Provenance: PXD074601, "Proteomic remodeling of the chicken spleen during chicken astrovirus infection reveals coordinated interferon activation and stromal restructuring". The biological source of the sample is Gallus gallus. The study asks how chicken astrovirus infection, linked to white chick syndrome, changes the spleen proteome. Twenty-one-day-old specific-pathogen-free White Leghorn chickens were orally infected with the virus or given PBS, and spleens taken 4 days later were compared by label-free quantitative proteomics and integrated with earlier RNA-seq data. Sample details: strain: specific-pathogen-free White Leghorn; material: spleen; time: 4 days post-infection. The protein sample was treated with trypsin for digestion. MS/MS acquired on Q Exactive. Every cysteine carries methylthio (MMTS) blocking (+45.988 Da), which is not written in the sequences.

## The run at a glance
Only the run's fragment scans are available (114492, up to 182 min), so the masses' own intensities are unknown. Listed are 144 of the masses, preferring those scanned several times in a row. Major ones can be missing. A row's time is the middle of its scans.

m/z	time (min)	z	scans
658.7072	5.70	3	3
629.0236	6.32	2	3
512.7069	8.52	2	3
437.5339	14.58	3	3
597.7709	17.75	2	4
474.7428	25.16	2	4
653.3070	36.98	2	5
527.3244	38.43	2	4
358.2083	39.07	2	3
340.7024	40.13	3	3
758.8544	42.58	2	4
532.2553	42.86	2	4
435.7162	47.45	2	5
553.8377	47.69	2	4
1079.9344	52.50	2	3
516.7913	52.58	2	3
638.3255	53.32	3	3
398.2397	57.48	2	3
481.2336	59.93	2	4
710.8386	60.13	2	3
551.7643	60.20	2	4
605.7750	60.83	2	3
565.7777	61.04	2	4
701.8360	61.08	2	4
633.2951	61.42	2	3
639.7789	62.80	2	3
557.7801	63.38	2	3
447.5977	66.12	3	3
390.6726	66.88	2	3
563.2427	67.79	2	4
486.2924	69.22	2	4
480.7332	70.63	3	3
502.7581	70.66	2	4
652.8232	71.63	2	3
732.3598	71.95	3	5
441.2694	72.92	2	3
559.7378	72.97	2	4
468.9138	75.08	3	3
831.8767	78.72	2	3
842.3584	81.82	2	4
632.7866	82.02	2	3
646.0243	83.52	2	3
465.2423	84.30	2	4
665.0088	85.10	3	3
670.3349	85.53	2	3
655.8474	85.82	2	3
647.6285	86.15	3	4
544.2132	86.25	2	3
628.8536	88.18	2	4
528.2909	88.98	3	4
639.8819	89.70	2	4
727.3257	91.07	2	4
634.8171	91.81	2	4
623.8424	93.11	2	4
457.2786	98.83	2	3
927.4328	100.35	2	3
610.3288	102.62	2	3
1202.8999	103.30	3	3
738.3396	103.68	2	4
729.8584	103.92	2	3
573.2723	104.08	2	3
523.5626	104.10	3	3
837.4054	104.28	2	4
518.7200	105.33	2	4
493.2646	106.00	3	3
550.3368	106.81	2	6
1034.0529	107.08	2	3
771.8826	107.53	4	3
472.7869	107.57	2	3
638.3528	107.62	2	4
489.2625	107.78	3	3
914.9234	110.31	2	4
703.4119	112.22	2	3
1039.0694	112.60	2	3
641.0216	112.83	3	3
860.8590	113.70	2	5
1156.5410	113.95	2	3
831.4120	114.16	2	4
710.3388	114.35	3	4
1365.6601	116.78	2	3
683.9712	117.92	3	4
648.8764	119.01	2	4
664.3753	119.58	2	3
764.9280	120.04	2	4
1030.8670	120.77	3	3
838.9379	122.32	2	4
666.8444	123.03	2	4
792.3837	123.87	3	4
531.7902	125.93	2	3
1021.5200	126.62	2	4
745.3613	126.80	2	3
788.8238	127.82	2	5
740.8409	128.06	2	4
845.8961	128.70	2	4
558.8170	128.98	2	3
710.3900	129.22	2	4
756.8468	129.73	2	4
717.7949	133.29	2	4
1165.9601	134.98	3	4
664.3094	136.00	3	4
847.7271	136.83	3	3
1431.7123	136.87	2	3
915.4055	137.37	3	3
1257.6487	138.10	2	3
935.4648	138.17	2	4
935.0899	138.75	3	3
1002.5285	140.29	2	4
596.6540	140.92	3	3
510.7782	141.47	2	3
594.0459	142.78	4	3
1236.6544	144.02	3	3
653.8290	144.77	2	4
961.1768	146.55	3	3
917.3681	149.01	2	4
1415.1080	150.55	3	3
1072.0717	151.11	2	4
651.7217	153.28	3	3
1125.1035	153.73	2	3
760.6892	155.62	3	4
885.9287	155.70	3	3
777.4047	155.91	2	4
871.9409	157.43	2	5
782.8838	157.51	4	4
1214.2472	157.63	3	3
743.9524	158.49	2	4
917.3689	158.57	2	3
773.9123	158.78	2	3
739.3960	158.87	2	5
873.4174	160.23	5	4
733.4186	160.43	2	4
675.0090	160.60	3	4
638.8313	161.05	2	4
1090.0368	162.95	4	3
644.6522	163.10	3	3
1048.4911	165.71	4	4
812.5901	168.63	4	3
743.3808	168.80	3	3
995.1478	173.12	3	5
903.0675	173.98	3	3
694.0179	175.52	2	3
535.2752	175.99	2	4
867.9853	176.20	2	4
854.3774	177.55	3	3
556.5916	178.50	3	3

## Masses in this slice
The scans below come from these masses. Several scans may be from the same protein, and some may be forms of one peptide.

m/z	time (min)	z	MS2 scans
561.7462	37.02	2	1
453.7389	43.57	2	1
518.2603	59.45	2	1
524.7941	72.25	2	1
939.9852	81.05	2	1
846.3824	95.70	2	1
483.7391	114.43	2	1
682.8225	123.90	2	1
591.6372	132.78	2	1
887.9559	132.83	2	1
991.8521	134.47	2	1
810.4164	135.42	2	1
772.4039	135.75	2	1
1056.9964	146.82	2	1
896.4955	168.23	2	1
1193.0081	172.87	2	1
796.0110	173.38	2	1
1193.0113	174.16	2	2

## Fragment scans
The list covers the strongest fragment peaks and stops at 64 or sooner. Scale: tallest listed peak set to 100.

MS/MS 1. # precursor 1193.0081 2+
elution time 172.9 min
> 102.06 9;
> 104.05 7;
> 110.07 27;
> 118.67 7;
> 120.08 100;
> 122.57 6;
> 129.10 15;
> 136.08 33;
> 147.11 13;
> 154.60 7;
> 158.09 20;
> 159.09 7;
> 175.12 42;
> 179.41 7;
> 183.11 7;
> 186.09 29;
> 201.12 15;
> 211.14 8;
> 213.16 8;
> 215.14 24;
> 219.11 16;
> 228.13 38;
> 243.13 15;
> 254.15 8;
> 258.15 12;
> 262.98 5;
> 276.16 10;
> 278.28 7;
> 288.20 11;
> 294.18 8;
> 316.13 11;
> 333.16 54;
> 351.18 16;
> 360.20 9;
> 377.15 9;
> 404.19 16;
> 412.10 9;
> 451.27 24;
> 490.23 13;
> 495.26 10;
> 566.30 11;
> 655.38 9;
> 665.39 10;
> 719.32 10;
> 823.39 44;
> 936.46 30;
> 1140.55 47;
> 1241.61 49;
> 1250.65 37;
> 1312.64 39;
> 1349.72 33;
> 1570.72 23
Peak identities: 175.12 y1 | 288.20 y2 | 451.27 y3 | 566.30 y4 | 823.39 y6 | 936.46 y7 | 1140.55 y9 | 1241.61 y10 | 1312.64 y11 | 1570.72 y13 | 186.09 b2 | 333.16 b3 | 404.19 b4 | 316.13 b3-NH3 | 158.09 a2 | 219.11 internal AF | 412.10 internal CFD | 102.06 immonium E | 120.08 immonium F | 136.08 immonium Y
Top candidate: NAFACFDEEATGFIQEDYLR, 99%
Source protein: Myosin regulatory light chain 2, smooth muscle minor isoform (P24032)

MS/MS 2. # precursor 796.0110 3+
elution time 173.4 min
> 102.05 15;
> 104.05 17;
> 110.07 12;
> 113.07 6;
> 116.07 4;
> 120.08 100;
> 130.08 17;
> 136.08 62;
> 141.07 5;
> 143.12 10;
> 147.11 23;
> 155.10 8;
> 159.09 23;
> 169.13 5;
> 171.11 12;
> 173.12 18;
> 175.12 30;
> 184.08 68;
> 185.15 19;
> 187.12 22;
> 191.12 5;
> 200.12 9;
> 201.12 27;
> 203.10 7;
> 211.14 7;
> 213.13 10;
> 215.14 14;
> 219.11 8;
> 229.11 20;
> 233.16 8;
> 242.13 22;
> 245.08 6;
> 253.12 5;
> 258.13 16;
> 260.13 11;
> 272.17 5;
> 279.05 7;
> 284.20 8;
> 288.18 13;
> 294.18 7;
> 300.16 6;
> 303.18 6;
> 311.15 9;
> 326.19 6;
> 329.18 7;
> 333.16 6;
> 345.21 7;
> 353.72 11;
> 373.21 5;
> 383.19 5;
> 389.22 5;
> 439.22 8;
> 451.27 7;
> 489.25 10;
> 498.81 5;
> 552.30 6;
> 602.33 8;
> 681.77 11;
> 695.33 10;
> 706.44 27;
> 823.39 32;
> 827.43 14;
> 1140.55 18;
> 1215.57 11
Peak identities: 175.12 y1 | 451.27 y3 | 695.33 y5 | 823.39 y6 | 1140.55 y9 | 333.16 b3 | 102.05 immonium E | 120.08 immonium F | 136.08 immonium Y
Top candidate: NAFACFDEEATGFIQEDYLR at M+1, 85%
Source protein: Myosin regulatory light chain 2, smooth muscle minor isoform (P24032)

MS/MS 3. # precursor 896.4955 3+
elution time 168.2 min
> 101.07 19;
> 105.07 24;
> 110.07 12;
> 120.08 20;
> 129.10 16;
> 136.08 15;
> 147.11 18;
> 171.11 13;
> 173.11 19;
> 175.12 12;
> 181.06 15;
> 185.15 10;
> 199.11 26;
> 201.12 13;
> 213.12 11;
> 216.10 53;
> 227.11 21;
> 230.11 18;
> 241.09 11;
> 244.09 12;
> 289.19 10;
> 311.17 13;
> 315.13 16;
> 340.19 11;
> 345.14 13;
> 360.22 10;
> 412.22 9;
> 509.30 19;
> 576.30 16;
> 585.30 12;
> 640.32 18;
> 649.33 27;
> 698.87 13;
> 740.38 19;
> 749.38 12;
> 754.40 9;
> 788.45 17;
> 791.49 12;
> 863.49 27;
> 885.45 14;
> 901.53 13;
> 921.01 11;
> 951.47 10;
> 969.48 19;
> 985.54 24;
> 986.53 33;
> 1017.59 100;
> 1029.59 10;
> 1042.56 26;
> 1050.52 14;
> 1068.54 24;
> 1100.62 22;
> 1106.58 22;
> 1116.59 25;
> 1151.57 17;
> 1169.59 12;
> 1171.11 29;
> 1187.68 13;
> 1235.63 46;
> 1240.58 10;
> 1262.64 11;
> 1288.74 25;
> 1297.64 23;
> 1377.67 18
Peak identities: 791.49 y7 | 1017.59 y9 | 509.30 y9²⁺ | 1187.68 y11 | 1288.74 y12 | 969.48 b9 | 1068.54 b10 | 1169.59 b11 | 585.30 b11²⁺ | 1297.64 b12 | 649.33 b12²⁺ | 698.87 b13²⁺ | 749.38 b14²⁺ | 201.12 y4-NH3²⁺ | 951.47 b9-H2O | 1050.52 b10-H2O | 1151.57 b11-H2O | 576.30 b11-H2O²⁺ | 640.32 b12-H2O²⁺ | 740.38 b14-H2O²⁺ | 129.10 a2 | 315.13 internal GEQ | 340.19 internal PEL | 101.07 immonium Q | 110.07 immonium H | 120.08 immonium F
Top candidate: VGEQIHGFTVTQVTAVPELFLTAVK at M+3, 90%
Source protein: Presequence protease, mitochondrial (PITRM1, A0A8V0XRX1)

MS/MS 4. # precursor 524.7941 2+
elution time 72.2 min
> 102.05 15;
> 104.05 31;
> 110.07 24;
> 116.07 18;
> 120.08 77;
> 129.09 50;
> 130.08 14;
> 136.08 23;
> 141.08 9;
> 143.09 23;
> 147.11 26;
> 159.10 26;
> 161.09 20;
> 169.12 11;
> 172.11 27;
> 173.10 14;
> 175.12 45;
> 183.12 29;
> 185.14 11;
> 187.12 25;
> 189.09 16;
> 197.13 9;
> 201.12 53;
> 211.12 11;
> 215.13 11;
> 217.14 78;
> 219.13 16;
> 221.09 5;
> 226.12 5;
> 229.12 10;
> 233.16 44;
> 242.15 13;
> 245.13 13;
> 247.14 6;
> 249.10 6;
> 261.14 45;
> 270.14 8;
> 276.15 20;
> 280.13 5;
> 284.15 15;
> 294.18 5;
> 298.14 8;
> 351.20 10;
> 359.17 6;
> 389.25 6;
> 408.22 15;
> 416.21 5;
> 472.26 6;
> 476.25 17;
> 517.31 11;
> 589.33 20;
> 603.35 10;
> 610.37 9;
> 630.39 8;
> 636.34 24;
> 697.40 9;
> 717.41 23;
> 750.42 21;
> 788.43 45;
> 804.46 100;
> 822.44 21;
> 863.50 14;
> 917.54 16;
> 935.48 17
Peak identities: 175.12 y1 | 389.25 y3 | 517.31 y4 | 630.39 y5 | 804.46 y7 | 917.54 y8 | 245.13 b2 | 217.14 a2 | 416.21 internal SSLQ | 104.05 immonium M
Top candidate: MLSSLQITR, 99%
Source protein: Presequence protease, mitochondrial (PITRM1, A0A8V0XRX1)

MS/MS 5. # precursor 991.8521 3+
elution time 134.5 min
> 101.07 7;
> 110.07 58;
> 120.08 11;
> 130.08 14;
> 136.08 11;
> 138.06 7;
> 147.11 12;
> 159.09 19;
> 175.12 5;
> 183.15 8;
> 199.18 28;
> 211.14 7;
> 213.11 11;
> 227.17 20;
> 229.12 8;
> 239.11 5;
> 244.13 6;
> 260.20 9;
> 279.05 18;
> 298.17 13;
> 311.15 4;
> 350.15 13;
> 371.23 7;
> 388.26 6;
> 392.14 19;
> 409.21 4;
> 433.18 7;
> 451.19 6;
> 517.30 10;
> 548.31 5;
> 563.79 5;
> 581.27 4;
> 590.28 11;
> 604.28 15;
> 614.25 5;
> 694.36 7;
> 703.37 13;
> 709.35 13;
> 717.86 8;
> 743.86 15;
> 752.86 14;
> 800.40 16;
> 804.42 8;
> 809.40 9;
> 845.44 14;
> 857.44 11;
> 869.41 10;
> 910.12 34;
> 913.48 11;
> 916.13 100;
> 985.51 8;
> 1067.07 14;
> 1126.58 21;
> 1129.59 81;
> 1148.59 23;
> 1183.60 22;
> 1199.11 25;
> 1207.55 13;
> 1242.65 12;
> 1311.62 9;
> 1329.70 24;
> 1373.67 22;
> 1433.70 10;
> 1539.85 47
Peak identities: 147.11 y1 | 260.20 y2 | 388.26 y3 | 517.30 y4 | 703.37 y5 | 804.42 y6 | 1129.59 y9 | 1242.65 y10 | 1329.70 y11 | 1539.85 y13 | 1067.07 y20²⁺ | 1148.59 y21²⁺ | 1199.11 y22²⁺ | 1373.67 y25²⁺ | 916.13 y25³⁺ | 227.17 b2 | 1433.70 b14 | 371.23 y3-NH3 | 913.48 b18-H2O²⁺ | 1126.58 b22-H2O²⁺ | 199.18 a2 | 985.51 prec-H2O³⁺ | 229.12 internal DL | 239.11 internal HT | 451.19 internal PDHT | 614.25 internal PDHTY | 101.07 immonium Q | 110.07 immonium H | 136.08 immonium Y | 159.09 immonium W
Top candidate: LLPDHTYGVVSGGHPLSIPDLTWEQLK at M+1, 99%
Source protein: Presequence protease, mitochondrial (PITRM1, A0A8V0XRX1)

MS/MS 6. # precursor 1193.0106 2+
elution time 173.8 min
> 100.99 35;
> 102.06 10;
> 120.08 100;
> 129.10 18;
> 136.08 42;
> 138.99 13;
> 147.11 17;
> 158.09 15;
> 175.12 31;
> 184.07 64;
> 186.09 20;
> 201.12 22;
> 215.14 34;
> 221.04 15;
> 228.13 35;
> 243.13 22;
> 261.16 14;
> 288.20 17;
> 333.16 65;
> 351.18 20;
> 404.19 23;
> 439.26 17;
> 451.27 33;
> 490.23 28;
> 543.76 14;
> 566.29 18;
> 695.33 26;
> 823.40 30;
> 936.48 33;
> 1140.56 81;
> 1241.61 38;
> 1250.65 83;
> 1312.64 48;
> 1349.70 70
The same precursor as scan 1. Recurring here: scan 1's y2, y3, y4, y6, y7, y9, y10 and y11.
Peak identities: 175.12 y1 | 288.20 y2 | 451.27 y3 | 566.29 y4 | 695.33 y5 | 823.40 y6 | 936.48 y7 | 1140.56 y9 | 1241.61 y10 | 1312.64 y11 | 186.09 b2 | 333.16 b3 | 404.19 b4 | 158.09 a2 | 221.04 internal AC | 261.16 internal FI | 120.08 immonium F | 136.08 immonium Y
Top candidate: NAFACFDEEATGFIQEDYLR, 99%
Source protein: Myosin regulatory light chain 2, smooth muscle minor isoform (P24032)

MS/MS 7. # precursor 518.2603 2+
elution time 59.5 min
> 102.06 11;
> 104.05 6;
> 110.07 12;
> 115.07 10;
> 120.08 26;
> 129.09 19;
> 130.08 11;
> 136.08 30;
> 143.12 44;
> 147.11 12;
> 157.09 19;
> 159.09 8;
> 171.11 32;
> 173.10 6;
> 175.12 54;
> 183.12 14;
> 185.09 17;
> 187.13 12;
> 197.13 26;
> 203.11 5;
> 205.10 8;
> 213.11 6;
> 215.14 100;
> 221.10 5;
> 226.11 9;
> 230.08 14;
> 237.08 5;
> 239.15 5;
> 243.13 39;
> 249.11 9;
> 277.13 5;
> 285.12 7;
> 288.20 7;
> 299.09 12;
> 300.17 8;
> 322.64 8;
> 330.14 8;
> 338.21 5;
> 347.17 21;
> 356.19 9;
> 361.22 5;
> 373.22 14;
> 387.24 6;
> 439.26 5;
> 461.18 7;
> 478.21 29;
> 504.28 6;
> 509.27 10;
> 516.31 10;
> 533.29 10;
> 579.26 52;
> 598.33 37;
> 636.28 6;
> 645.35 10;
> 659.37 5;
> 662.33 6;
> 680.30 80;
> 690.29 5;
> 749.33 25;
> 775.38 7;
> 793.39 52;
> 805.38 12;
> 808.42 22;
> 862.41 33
Peak identities: 175.12 y1 | 347.17 y3 | 478.21 y4 | 579.26 y5 | 680.30 y6 | 793.39 y7 | 243.13 b2 | 330.14 y3-NH3 | 461.18 y4-NH3 | 775.38 y7-H2O | 338.21 b3-H2O | 439.26 b4-H2O | 102.06 a1 | 215.14 a2 | 104.05 immonium M
Top candidate: ELLTTMGDR, 99%
Source protein: Myosin regulatory light chain 2, smooth muscle minor isoform (P24032)

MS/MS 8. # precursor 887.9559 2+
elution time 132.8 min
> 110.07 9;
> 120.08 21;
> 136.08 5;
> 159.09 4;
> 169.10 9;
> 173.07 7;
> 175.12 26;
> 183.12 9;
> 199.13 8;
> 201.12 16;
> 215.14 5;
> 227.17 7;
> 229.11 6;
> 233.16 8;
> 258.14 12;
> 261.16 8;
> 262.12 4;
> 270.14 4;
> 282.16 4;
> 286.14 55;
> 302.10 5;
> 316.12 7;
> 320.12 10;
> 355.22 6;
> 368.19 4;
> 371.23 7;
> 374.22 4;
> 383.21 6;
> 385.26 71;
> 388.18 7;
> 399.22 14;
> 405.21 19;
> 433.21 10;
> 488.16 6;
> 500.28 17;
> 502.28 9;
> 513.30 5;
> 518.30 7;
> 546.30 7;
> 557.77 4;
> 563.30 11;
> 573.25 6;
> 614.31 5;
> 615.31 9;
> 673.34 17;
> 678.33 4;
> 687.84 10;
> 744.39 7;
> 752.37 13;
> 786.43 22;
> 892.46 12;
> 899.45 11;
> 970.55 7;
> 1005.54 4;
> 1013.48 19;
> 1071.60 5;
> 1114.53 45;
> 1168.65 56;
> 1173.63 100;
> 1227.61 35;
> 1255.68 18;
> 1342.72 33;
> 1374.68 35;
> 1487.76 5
Peak identities: 175.12 y1 | 385.26 y3 | 500.28 y4 | 615.31 y5 | 752.37 y6 | 1013.48 y8 | 1114.53 y9 | 557.77 y9²⁺ | 1227.61 y10 | 614.31 y10²⁺ | 1374.68 y11 | 687.84 y11²⁺ | 1487.76 y12 | 744.39 y12²⁺ | 286.14 b3 | 399.22 b4 | 546.30 b5 | 258.14 a3 | 371.23 a4 | 518.30 a5 | 227.17 internal LL | 262.12 internal NF | 110.07 immonium H | 120.08 immonium F
Top candidate: GDLLFLTNFHDDPIR at M+2, 99%
Source protein: Signal peptidase complex catalytic subunit SEC11 (SEC11C, A0A8V0YDP0)

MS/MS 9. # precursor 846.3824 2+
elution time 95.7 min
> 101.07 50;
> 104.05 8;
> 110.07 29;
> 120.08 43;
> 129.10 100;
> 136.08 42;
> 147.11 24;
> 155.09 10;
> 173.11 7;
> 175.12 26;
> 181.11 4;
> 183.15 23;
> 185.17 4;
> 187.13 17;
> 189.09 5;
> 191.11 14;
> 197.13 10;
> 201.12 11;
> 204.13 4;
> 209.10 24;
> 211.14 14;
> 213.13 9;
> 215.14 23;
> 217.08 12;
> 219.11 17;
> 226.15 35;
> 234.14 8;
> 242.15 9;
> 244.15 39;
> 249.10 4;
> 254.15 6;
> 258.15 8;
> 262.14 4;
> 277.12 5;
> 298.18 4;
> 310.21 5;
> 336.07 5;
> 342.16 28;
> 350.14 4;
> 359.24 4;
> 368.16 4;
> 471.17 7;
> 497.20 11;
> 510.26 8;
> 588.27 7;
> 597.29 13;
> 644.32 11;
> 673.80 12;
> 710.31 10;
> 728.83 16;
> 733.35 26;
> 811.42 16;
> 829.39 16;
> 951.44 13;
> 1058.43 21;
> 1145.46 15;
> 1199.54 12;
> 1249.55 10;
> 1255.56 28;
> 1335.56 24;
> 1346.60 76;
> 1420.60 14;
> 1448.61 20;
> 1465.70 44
Peak identities: 147.11 y1 | 262.14 y2 | 588.27 y4 | 1058.43 y8 | 1145.46 y9 | 215.14 b2 | 129.10 y1-H2O | 197.13 b2-H2O | 310.21 b3-H2O | 104.05 immonium M | 136.08 immonium Y
Top candidate: LTLSMSPEEDYYDK at M+1, 85%
Source protein: Presequence protease, mitochondrial (PITRM1, A0A8V0XRX1)

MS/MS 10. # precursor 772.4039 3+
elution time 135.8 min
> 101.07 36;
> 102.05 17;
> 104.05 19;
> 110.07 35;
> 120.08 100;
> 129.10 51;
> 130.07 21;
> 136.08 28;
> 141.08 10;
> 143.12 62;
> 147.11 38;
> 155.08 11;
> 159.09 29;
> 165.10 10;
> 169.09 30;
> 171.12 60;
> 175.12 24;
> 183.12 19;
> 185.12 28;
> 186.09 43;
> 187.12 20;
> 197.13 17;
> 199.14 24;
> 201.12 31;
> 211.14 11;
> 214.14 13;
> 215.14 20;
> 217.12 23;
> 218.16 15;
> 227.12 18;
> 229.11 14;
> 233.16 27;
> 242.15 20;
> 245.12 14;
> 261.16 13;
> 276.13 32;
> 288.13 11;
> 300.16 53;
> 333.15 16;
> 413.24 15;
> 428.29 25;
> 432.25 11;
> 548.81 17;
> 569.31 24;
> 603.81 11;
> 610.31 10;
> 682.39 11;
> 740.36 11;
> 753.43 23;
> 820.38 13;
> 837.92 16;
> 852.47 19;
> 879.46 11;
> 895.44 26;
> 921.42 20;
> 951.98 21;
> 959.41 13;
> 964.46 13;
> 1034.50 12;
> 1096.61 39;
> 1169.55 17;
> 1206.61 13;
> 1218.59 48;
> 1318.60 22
Peak identities: 147.11 y1 | 428.29 y4 | 1218.59 y11 | 837.92 y15²⁺ | 895.44 y16²⁺ | 951.98 y17²⁺ | 171.12 b2 | 300.16 b3 | 413.24 b4 | 143.12 a2 | 101.07 immonium Q
Top candidate: GLELIDLQSKPQDTSCLPALK, 90%
Source protein: Presequence protease, mitochondrial (PITRM1, A0A8V0XRX1)
Probably mixed in: ANFQISNSDEDPFVAIHVDAK (3+, m/z 773.04): 186.09 b2 | 432.25 y4 | 569.31 y5 | 682.39 y6 | 753.43 y7 | 1096.61 y10

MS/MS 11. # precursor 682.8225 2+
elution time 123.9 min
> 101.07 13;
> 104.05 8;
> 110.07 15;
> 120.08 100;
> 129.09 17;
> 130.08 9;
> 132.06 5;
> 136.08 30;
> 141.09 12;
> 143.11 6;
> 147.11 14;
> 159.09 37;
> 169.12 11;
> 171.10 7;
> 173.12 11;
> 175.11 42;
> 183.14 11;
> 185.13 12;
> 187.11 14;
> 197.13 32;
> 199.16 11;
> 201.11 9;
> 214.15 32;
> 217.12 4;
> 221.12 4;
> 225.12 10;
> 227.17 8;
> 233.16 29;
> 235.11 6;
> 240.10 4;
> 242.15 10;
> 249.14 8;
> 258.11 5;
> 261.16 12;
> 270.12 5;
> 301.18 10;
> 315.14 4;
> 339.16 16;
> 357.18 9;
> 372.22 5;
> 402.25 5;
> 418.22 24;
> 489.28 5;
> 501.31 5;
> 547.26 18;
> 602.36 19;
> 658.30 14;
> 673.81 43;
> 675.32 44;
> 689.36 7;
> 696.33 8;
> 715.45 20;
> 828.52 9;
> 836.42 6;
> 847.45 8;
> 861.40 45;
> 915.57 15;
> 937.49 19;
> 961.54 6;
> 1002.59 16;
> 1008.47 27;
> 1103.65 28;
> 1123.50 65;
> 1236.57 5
Peak identities: 418.22 y3 | 547.26 y4 | 675.32 y5 | 861.40 y6 | 1008.47 y7 | 1123.50 y8 | 1236.57 y9 | 242.15 b2 | 658.30 y5-NH3 | 339.16 b3-H2O | 101.07 a1 | 214.15 a2 | 673.81 prec-H2O²⁺ | 240.10 internal QE-H2O | 258.11 internal QE | 315.14 internal WQ | 120.08 immonium F | 159.09 immonium W
Top candidate: QLDFWQEGWR, 99%
Source protein: Presequence protease, mitochondrial (PITRM1, A0A8V0XRX1)

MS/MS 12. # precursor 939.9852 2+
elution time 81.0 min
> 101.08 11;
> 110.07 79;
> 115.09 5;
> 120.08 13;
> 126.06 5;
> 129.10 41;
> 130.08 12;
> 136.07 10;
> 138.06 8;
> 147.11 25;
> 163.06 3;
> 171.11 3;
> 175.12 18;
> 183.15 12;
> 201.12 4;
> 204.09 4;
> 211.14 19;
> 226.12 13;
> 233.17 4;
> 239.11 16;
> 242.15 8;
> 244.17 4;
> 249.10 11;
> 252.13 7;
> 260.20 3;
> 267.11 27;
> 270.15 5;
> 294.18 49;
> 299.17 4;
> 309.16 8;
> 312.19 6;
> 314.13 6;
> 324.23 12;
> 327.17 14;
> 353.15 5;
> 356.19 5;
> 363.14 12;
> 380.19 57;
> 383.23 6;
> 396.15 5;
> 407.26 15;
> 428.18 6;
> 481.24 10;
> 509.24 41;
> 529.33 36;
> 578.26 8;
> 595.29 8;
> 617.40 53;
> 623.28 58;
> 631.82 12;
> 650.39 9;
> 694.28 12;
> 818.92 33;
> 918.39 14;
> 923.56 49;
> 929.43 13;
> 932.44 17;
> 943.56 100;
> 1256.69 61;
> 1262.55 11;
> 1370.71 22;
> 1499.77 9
Peak identities: 147.11 y1 | 294.18 y2 | 407.26 y3 | 617.40 y5 | 943.56 y8 | 1256.69 y11 | 1370.71 y12 | 1499.77 y13 | 818.92 y14²⁺ | 380.19 b3 | 509.24 b4 | 623.28 b5 | 1262.55 b11 | 129.10 y1-H2O | 918.39 b8-H2O | 481.24 a4 | 595.29 a5 | 183.15 internal PL-CO | 211.14 internal PL | 226.12 internal PQ | 239.11 internal EH-CO | 249.10 internal EH-H2O | 267.11 internal EH | 309.16 internal PQT-H2O | 312.19 internal TPL | 314.13 internal PTD | 324.23 internal PLI | 327.17 internal PQT | 396.15 internal EHE | 428.18 internal NPTD | 650.39 internal PQTPLI | 110.07 immonium H | 120.08 immonium F
Top candidate: LEHENPTDPQTPLIFK, 99%
Source protein: Presequence protease, mitochondrial (PITRM1, A0A8V0XRX1)

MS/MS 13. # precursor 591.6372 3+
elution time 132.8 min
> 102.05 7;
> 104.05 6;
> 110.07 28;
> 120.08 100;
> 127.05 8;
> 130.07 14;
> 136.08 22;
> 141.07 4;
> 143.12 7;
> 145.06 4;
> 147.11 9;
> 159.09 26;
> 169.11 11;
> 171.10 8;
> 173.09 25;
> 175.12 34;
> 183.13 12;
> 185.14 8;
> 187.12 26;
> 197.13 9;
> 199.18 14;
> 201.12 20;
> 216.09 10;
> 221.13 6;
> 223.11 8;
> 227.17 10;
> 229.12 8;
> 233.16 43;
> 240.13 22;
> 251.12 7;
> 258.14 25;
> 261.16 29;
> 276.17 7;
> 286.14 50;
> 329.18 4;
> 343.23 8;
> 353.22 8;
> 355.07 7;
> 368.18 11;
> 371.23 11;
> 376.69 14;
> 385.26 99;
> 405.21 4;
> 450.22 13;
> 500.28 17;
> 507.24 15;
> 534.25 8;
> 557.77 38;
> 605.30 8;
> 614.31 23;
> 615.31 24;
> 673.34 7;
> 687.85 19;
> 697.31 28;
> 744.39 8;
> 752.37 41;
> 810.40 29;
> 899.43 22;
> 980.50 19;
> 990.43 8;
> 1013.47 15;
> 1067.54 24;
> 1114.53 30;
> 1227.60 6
Peak identities: 175.12 y1 | 385.26 y3 | 500.28 y4 | 615.31 y5 | 752.37 y6 | 376.69 y6²⁺ | 899.43 y7 | 450.22 y7²⁺ | 1013.47 y8 | 507.24 y8²⁺ | 1114.53 y9 | 557.77 y9²⁺ | 1227.60 y10 | 614.31 y10²⁺ | 687.85 y11²⁺ | 744.39 y12²⁺ | 286.14 b3 | 368.18 y6-NH3²⁺ | 605.30 y10-H2O²⁺ | 145.06 a2 | 258.14 a3 | 199.18 internal LL-CO | 227.17 internal LL | 229.12 internal DL | 233.16 internal LF-CO | 261.16 internal LF | 329.18 internal LTN | 110.07 immonium H | 120.08 immonium F
Top candidate: GDLLFLTNFHDDPIR, 99%
Source protein: Signal peptidase complex catalytic subunit SEC11 (SEC11C, A0A8V0YDP0)
Probably mixed in: ISGLIYEETR (2+, m/z 590.81): 201.12 b2 | 276.17 y2 | 371.23 b4 | 405.21 y3 | 534.25 y4 | 697.31 y5 | 810.40 y6 | 980.50 y8 | 1067.54 y9

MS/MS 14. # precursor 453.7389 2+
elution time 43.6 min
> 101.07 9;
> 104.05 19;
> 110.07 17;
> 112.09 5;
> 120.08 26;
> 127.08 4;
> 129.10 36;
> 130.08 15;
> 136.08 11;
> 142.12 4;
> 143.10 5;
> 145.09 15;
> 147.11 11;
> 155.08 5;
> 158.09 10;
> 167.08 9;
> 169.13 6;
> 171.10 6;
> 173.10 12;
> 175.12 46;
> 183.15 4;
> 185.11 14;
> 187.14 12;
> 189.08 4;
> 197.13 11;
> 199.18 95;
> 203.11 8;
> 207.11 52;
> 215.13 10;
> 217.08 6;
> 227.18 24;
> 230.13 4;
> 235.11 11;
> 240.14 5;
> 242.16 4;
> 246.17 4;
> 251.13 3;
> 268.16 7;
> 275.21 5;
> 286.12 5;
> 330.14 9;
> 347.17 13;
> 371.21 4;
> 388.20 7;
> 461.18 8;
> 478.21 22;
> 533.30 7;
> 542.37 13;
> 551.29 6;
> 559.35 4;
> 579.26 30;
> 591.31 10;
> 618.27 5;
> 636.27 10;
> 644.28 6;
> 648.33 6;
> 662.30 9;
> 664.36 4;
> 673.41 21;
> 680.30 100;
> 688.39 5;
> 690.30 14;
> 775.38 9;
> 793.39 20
Against scan 7, the neutral mass is about 129.04 Da lighter. Recurring here: that scan's y1, y3, y4, y5, y6 and y7.
Peak identities: 175.12 y1 | 347.17 y3 | 478.21 y4 | 579.26 y5 | 680.30 y6 | 793.39 y7 | 227.18 b2 | 330.14 y3-NH3 | 461.18 y4-NH3 | 662.30 y6-H2O | 775.38 y7-H2O | 388.20 y7-H2O²⁺ | 199.18 a2 | 104.05 immonium M | 112.09 immonium R-NH3
Top candidate: LLTTMGDR, 99%
Source protein: Myosin regulatory light chain 2, smooth muscle minor isoform (P24032)

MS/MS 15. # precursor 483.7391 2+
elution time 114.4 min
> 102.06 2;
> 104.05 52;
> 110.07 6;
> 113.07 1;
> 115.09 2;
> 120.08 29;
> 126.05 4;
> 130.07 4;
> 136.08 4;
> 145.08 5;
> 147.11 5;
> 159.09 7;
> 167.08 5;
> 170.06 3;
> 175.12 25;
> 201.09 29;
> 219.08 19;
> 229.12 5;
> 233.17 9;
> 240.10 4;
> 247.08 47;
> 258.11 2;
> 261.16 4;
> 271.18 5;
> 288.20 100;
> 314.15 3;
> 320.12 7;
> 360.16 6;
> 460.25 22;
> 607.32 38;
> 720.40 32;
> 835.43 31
Peak identities: 175.12 y1 | 288.20 y2 | 460.25 y4 | 607.32 y5 | 720.40 y6 | 835.43 y7 | 247.08 b2 | 360.16 b3 | 271.18 y2-NH3 | 219.08 a2 | 229.12 internal DL | 233.17 internal LF-CO | 261.16 internal LF | 320.12 internal FGD | 104.05 immonium M | 120.08 immonium F
Top candidate: MDLFGDLR, 99%
Source protein: Signal peptidase complex catalytic subunit SEC11 (SEC11C, A0A8V0YDP0)

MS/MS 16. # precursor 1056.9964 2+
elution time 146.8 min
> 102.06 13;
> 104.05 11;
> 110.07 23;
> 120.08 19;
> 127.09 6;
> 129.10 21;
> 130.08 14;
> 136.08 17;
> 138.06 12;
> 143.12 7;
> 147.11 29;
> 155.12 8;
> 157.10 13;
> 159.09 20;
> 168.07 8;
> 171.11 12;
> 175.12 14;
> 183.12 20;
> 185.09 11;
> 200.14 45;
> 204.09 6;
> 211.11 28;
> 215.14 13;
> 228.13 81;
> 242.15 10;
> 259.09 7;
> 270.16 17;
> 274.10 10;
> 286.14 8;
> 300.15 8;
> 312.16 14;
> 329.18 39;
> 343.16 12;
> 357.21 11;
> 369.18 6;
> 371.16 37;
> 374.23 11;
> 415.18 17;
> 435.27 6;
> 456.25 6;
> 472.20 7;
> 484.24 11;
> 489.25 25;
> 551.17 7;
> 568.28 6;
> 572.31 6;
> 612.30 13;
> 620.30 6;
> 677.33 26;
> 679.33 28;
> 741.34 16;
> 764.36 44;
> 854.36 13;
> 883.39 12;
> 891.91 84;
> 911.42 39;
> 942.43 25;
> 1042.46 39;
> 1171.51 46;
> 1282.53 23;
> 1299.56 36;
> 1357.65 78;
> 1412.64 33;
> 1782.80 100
Peak identities: 147.11 y1 | 374.23 y3 | 620.30 y5 | 677.33 y6 | 764.36 y7 | 911.42 y8 | 1042.46 y9 | 1171.51 y10 | 1299.56 y11 | 1412.64 y12 | 1782.80 y16 | 891.91 y16²⁺ | 942.43 y17²⁺ | 228.13 b2 | 329.18 b3 | 129.10 y1-H2O | 357.21 y3-NH3 | 1282.53 y11-NH3 | 883.39 y16-NH3²⁺ | 312.16 b3-NH3 | 200.14 a2 | 157.10 internal PS-CO | 185.09 internal PS | 215.14 internal LT | 242.15 internal LQ | 274.10 internal SGE | 286.14 internal TPS | 300.15 internal GEL | 343.16 internal DQV | 371.16 internal PSGE | 484.24 internal PSGEL | 612.30 internal PSGELQ | 102.06 immonium E | 104.05 immonium M | 120.08 immonium F
Top candidate: NLTPSGELQEMFSGMDQVK at M+2, 99%
Source protein: Presequence protease, mitochondrial (PITRM1, A0A8V0XRX1)

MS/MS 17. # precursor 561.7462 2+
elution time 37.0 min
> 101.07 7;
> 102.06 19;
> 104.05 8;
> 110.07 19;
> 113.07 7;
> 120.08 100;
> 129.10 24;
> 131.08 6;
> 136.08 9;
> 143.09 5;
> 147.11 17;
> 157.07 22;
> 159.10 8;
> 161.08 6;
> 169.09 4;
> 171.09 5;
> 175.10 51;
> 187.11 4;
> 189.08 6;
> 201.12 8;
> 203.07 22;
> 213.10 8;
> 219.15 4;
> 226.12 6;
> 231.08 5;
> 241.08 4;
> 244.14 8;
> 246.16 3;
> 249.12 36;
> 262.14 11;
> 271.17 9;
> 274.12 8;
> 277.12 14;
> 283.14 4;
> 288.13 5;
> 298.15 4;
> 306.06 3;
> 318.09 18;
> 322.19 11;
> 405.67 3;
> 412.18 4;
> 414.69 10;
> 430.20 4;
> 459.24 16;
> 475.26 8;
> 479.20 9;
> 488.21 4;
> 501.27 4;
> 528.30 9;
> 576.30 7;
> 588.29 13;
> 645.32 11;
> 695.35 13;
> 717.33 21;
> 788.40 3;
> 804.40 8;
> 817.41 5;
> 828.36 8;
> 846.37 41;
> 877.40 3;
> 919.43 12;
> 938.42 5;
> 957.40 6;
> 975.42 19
Peak identities: 322.19 y2 | 459.24 y3 | 588.29 y4 | 717.33 y5 | 846.37 y6 | 975.42 y7 | 488.21 y7²⁺ | 277.12 b2 | 828.36 y6-H2O | 414.69 y6-H2O²⁺ | 957.40 y7-H2O | 479.20 y7-H2O²⁺ | 249.12 a2 | 102.06 immonium E | 110.07 immonium H | 120.08 immonium F
Top candidate: FEEEEHFR, 99%
Source protein: Presequence protease, mitochondrial (PITRM1, A0A8V0XRX1)

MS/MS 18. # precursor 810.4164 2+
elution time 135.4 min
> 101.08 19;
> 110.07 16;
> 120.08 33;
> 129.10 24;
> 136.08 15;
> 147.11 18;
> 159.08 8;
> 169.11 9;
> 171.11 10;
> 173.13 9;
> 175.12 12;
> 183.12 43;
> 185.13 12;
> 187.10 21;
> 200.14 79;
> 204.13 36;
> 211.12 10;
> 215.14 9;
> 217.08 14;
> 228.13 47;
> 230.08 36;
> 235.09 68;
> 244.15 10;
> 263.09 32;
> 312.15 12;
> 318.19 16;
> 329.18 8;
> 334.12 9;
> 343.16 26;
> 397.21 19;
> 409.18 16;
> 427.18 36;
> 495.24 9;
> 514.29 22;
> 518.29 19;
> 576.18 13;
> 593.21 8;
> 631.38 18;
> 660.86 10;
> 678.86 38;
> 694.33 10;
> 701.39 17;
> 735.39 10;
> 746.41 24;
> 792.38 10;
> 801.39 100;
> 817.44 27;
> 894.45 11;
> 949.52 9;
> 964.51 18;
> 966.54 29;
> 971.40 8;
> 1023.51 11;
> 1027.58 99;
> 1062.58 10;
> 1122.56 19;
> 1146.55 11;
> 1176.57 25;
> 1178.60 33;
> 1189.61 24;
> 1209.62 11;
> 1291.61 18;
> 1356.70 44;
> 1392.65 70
Peak identities: 147.11 y1 | 204.13 y2 | 964.51 y9 | 1178.60 y11 | 230.08 b2 | 343.16 b3 | 136.08 immonium Y
Top candidate: DNLVDVANEYLAVGK, 90%
Source protein: Presequence protease, mitochondrial (PITRM1, A0A8V0XRX1)
Probably mixed in: QVTDCPLADLSNIGK (2+, m/z 810.39): 228.13 b2 | 329.18 b3 | 518.29 y5 | 593.21 b5 | 631.38 y6 | 746.41 y7 | 817.44 y8 | 1027.58 y10 | 1176.57 y11 | 1291.61 y12 | 1392.65 y13

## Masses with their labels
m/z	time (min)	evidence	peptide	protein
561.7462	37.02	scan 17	FEEEEHFR	PITRM1
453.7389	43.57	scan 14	LLTTMGDR	Myosin regulatory light chain 2, smooth muscle minor isoform (P24032)
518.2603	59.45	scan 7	ELLTTMGDR	Myosin regulatory light chain 2, smooth muscle minor isoform (P24032)
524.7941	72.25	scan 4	MLSSLQITR	PITRM1
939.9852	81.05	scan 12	LEHENPTDPQTPLIFK	PITRM1
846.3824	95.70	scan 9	LTLSMSPEEDYYDK at M+1	PITRM1
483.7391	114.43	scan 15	MDLFGDLR	SEC11C
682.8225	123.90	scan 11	QLDFWQEGWR	PITRM1
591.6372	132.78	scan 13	GDLLFLTNFHDDPIR	SEC11C
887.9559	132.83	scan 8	GDLLFLTNFHDDPIR at M+2	SEC11C
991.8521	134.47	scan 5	LLPDHTYGVVSGGHPLSIPDLTWEQLK at M+1	PITRM1
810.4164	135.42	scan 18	DNLVDVANEYLAVGK	PITRM1
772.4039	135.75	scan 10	GLELIDLQSKPQDTSCLPALK	PITRM1
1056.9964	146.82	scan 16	NLTPSGELQEMFSGMDQVK at M+2	PITRM1
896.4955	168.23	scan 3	VGEQIHGFTVTQVTAVPELFLTAVK at M+3	PITRM1
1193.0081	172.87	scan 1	NAFACFDEEATGFIQEDYLR	Myosin regulatory light chain 2, smooth muscle minor isoform (P24032)
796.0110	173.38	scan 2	NAFACFDEEATGFIQEDYLR at M+1	Myosin regulatory light chain 2, smooth muscle minor isoform (P24032)
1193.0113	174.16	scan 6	NAFACFDEEATGFIQEDYLR	Myosin regulatory light chain 2, smooth muscle minor isoform (P24032)

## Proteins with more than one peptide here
- Scans 1, 2, 6, 7 and 14: 3 peptides of Myosin regulatory light chain 2, smooth muscle minor isoform (P24032). These scans cover residues 105-133 of its 172 residues.
- Scans 3, 4, 5, 9, 10, 11, 12, 16, 17 and 18: 10 peptides of Presequence protease, mitochondrial (PITRM1, A0A8V0XRX1). These scans cover residues 39-63, 171-196, 222-248, 497-510, 538-558, 690-697, 726-744, 828-836 and 995-1009 of its 1033 residues.
- Scans 8, 13 and 15: 2 peptides of Signal peptidase complex catalytic subunit SEC11 (SEC11C, A0A8V0YDP0). These scans cover residues 1-8 and 57-71 of its 173 residues.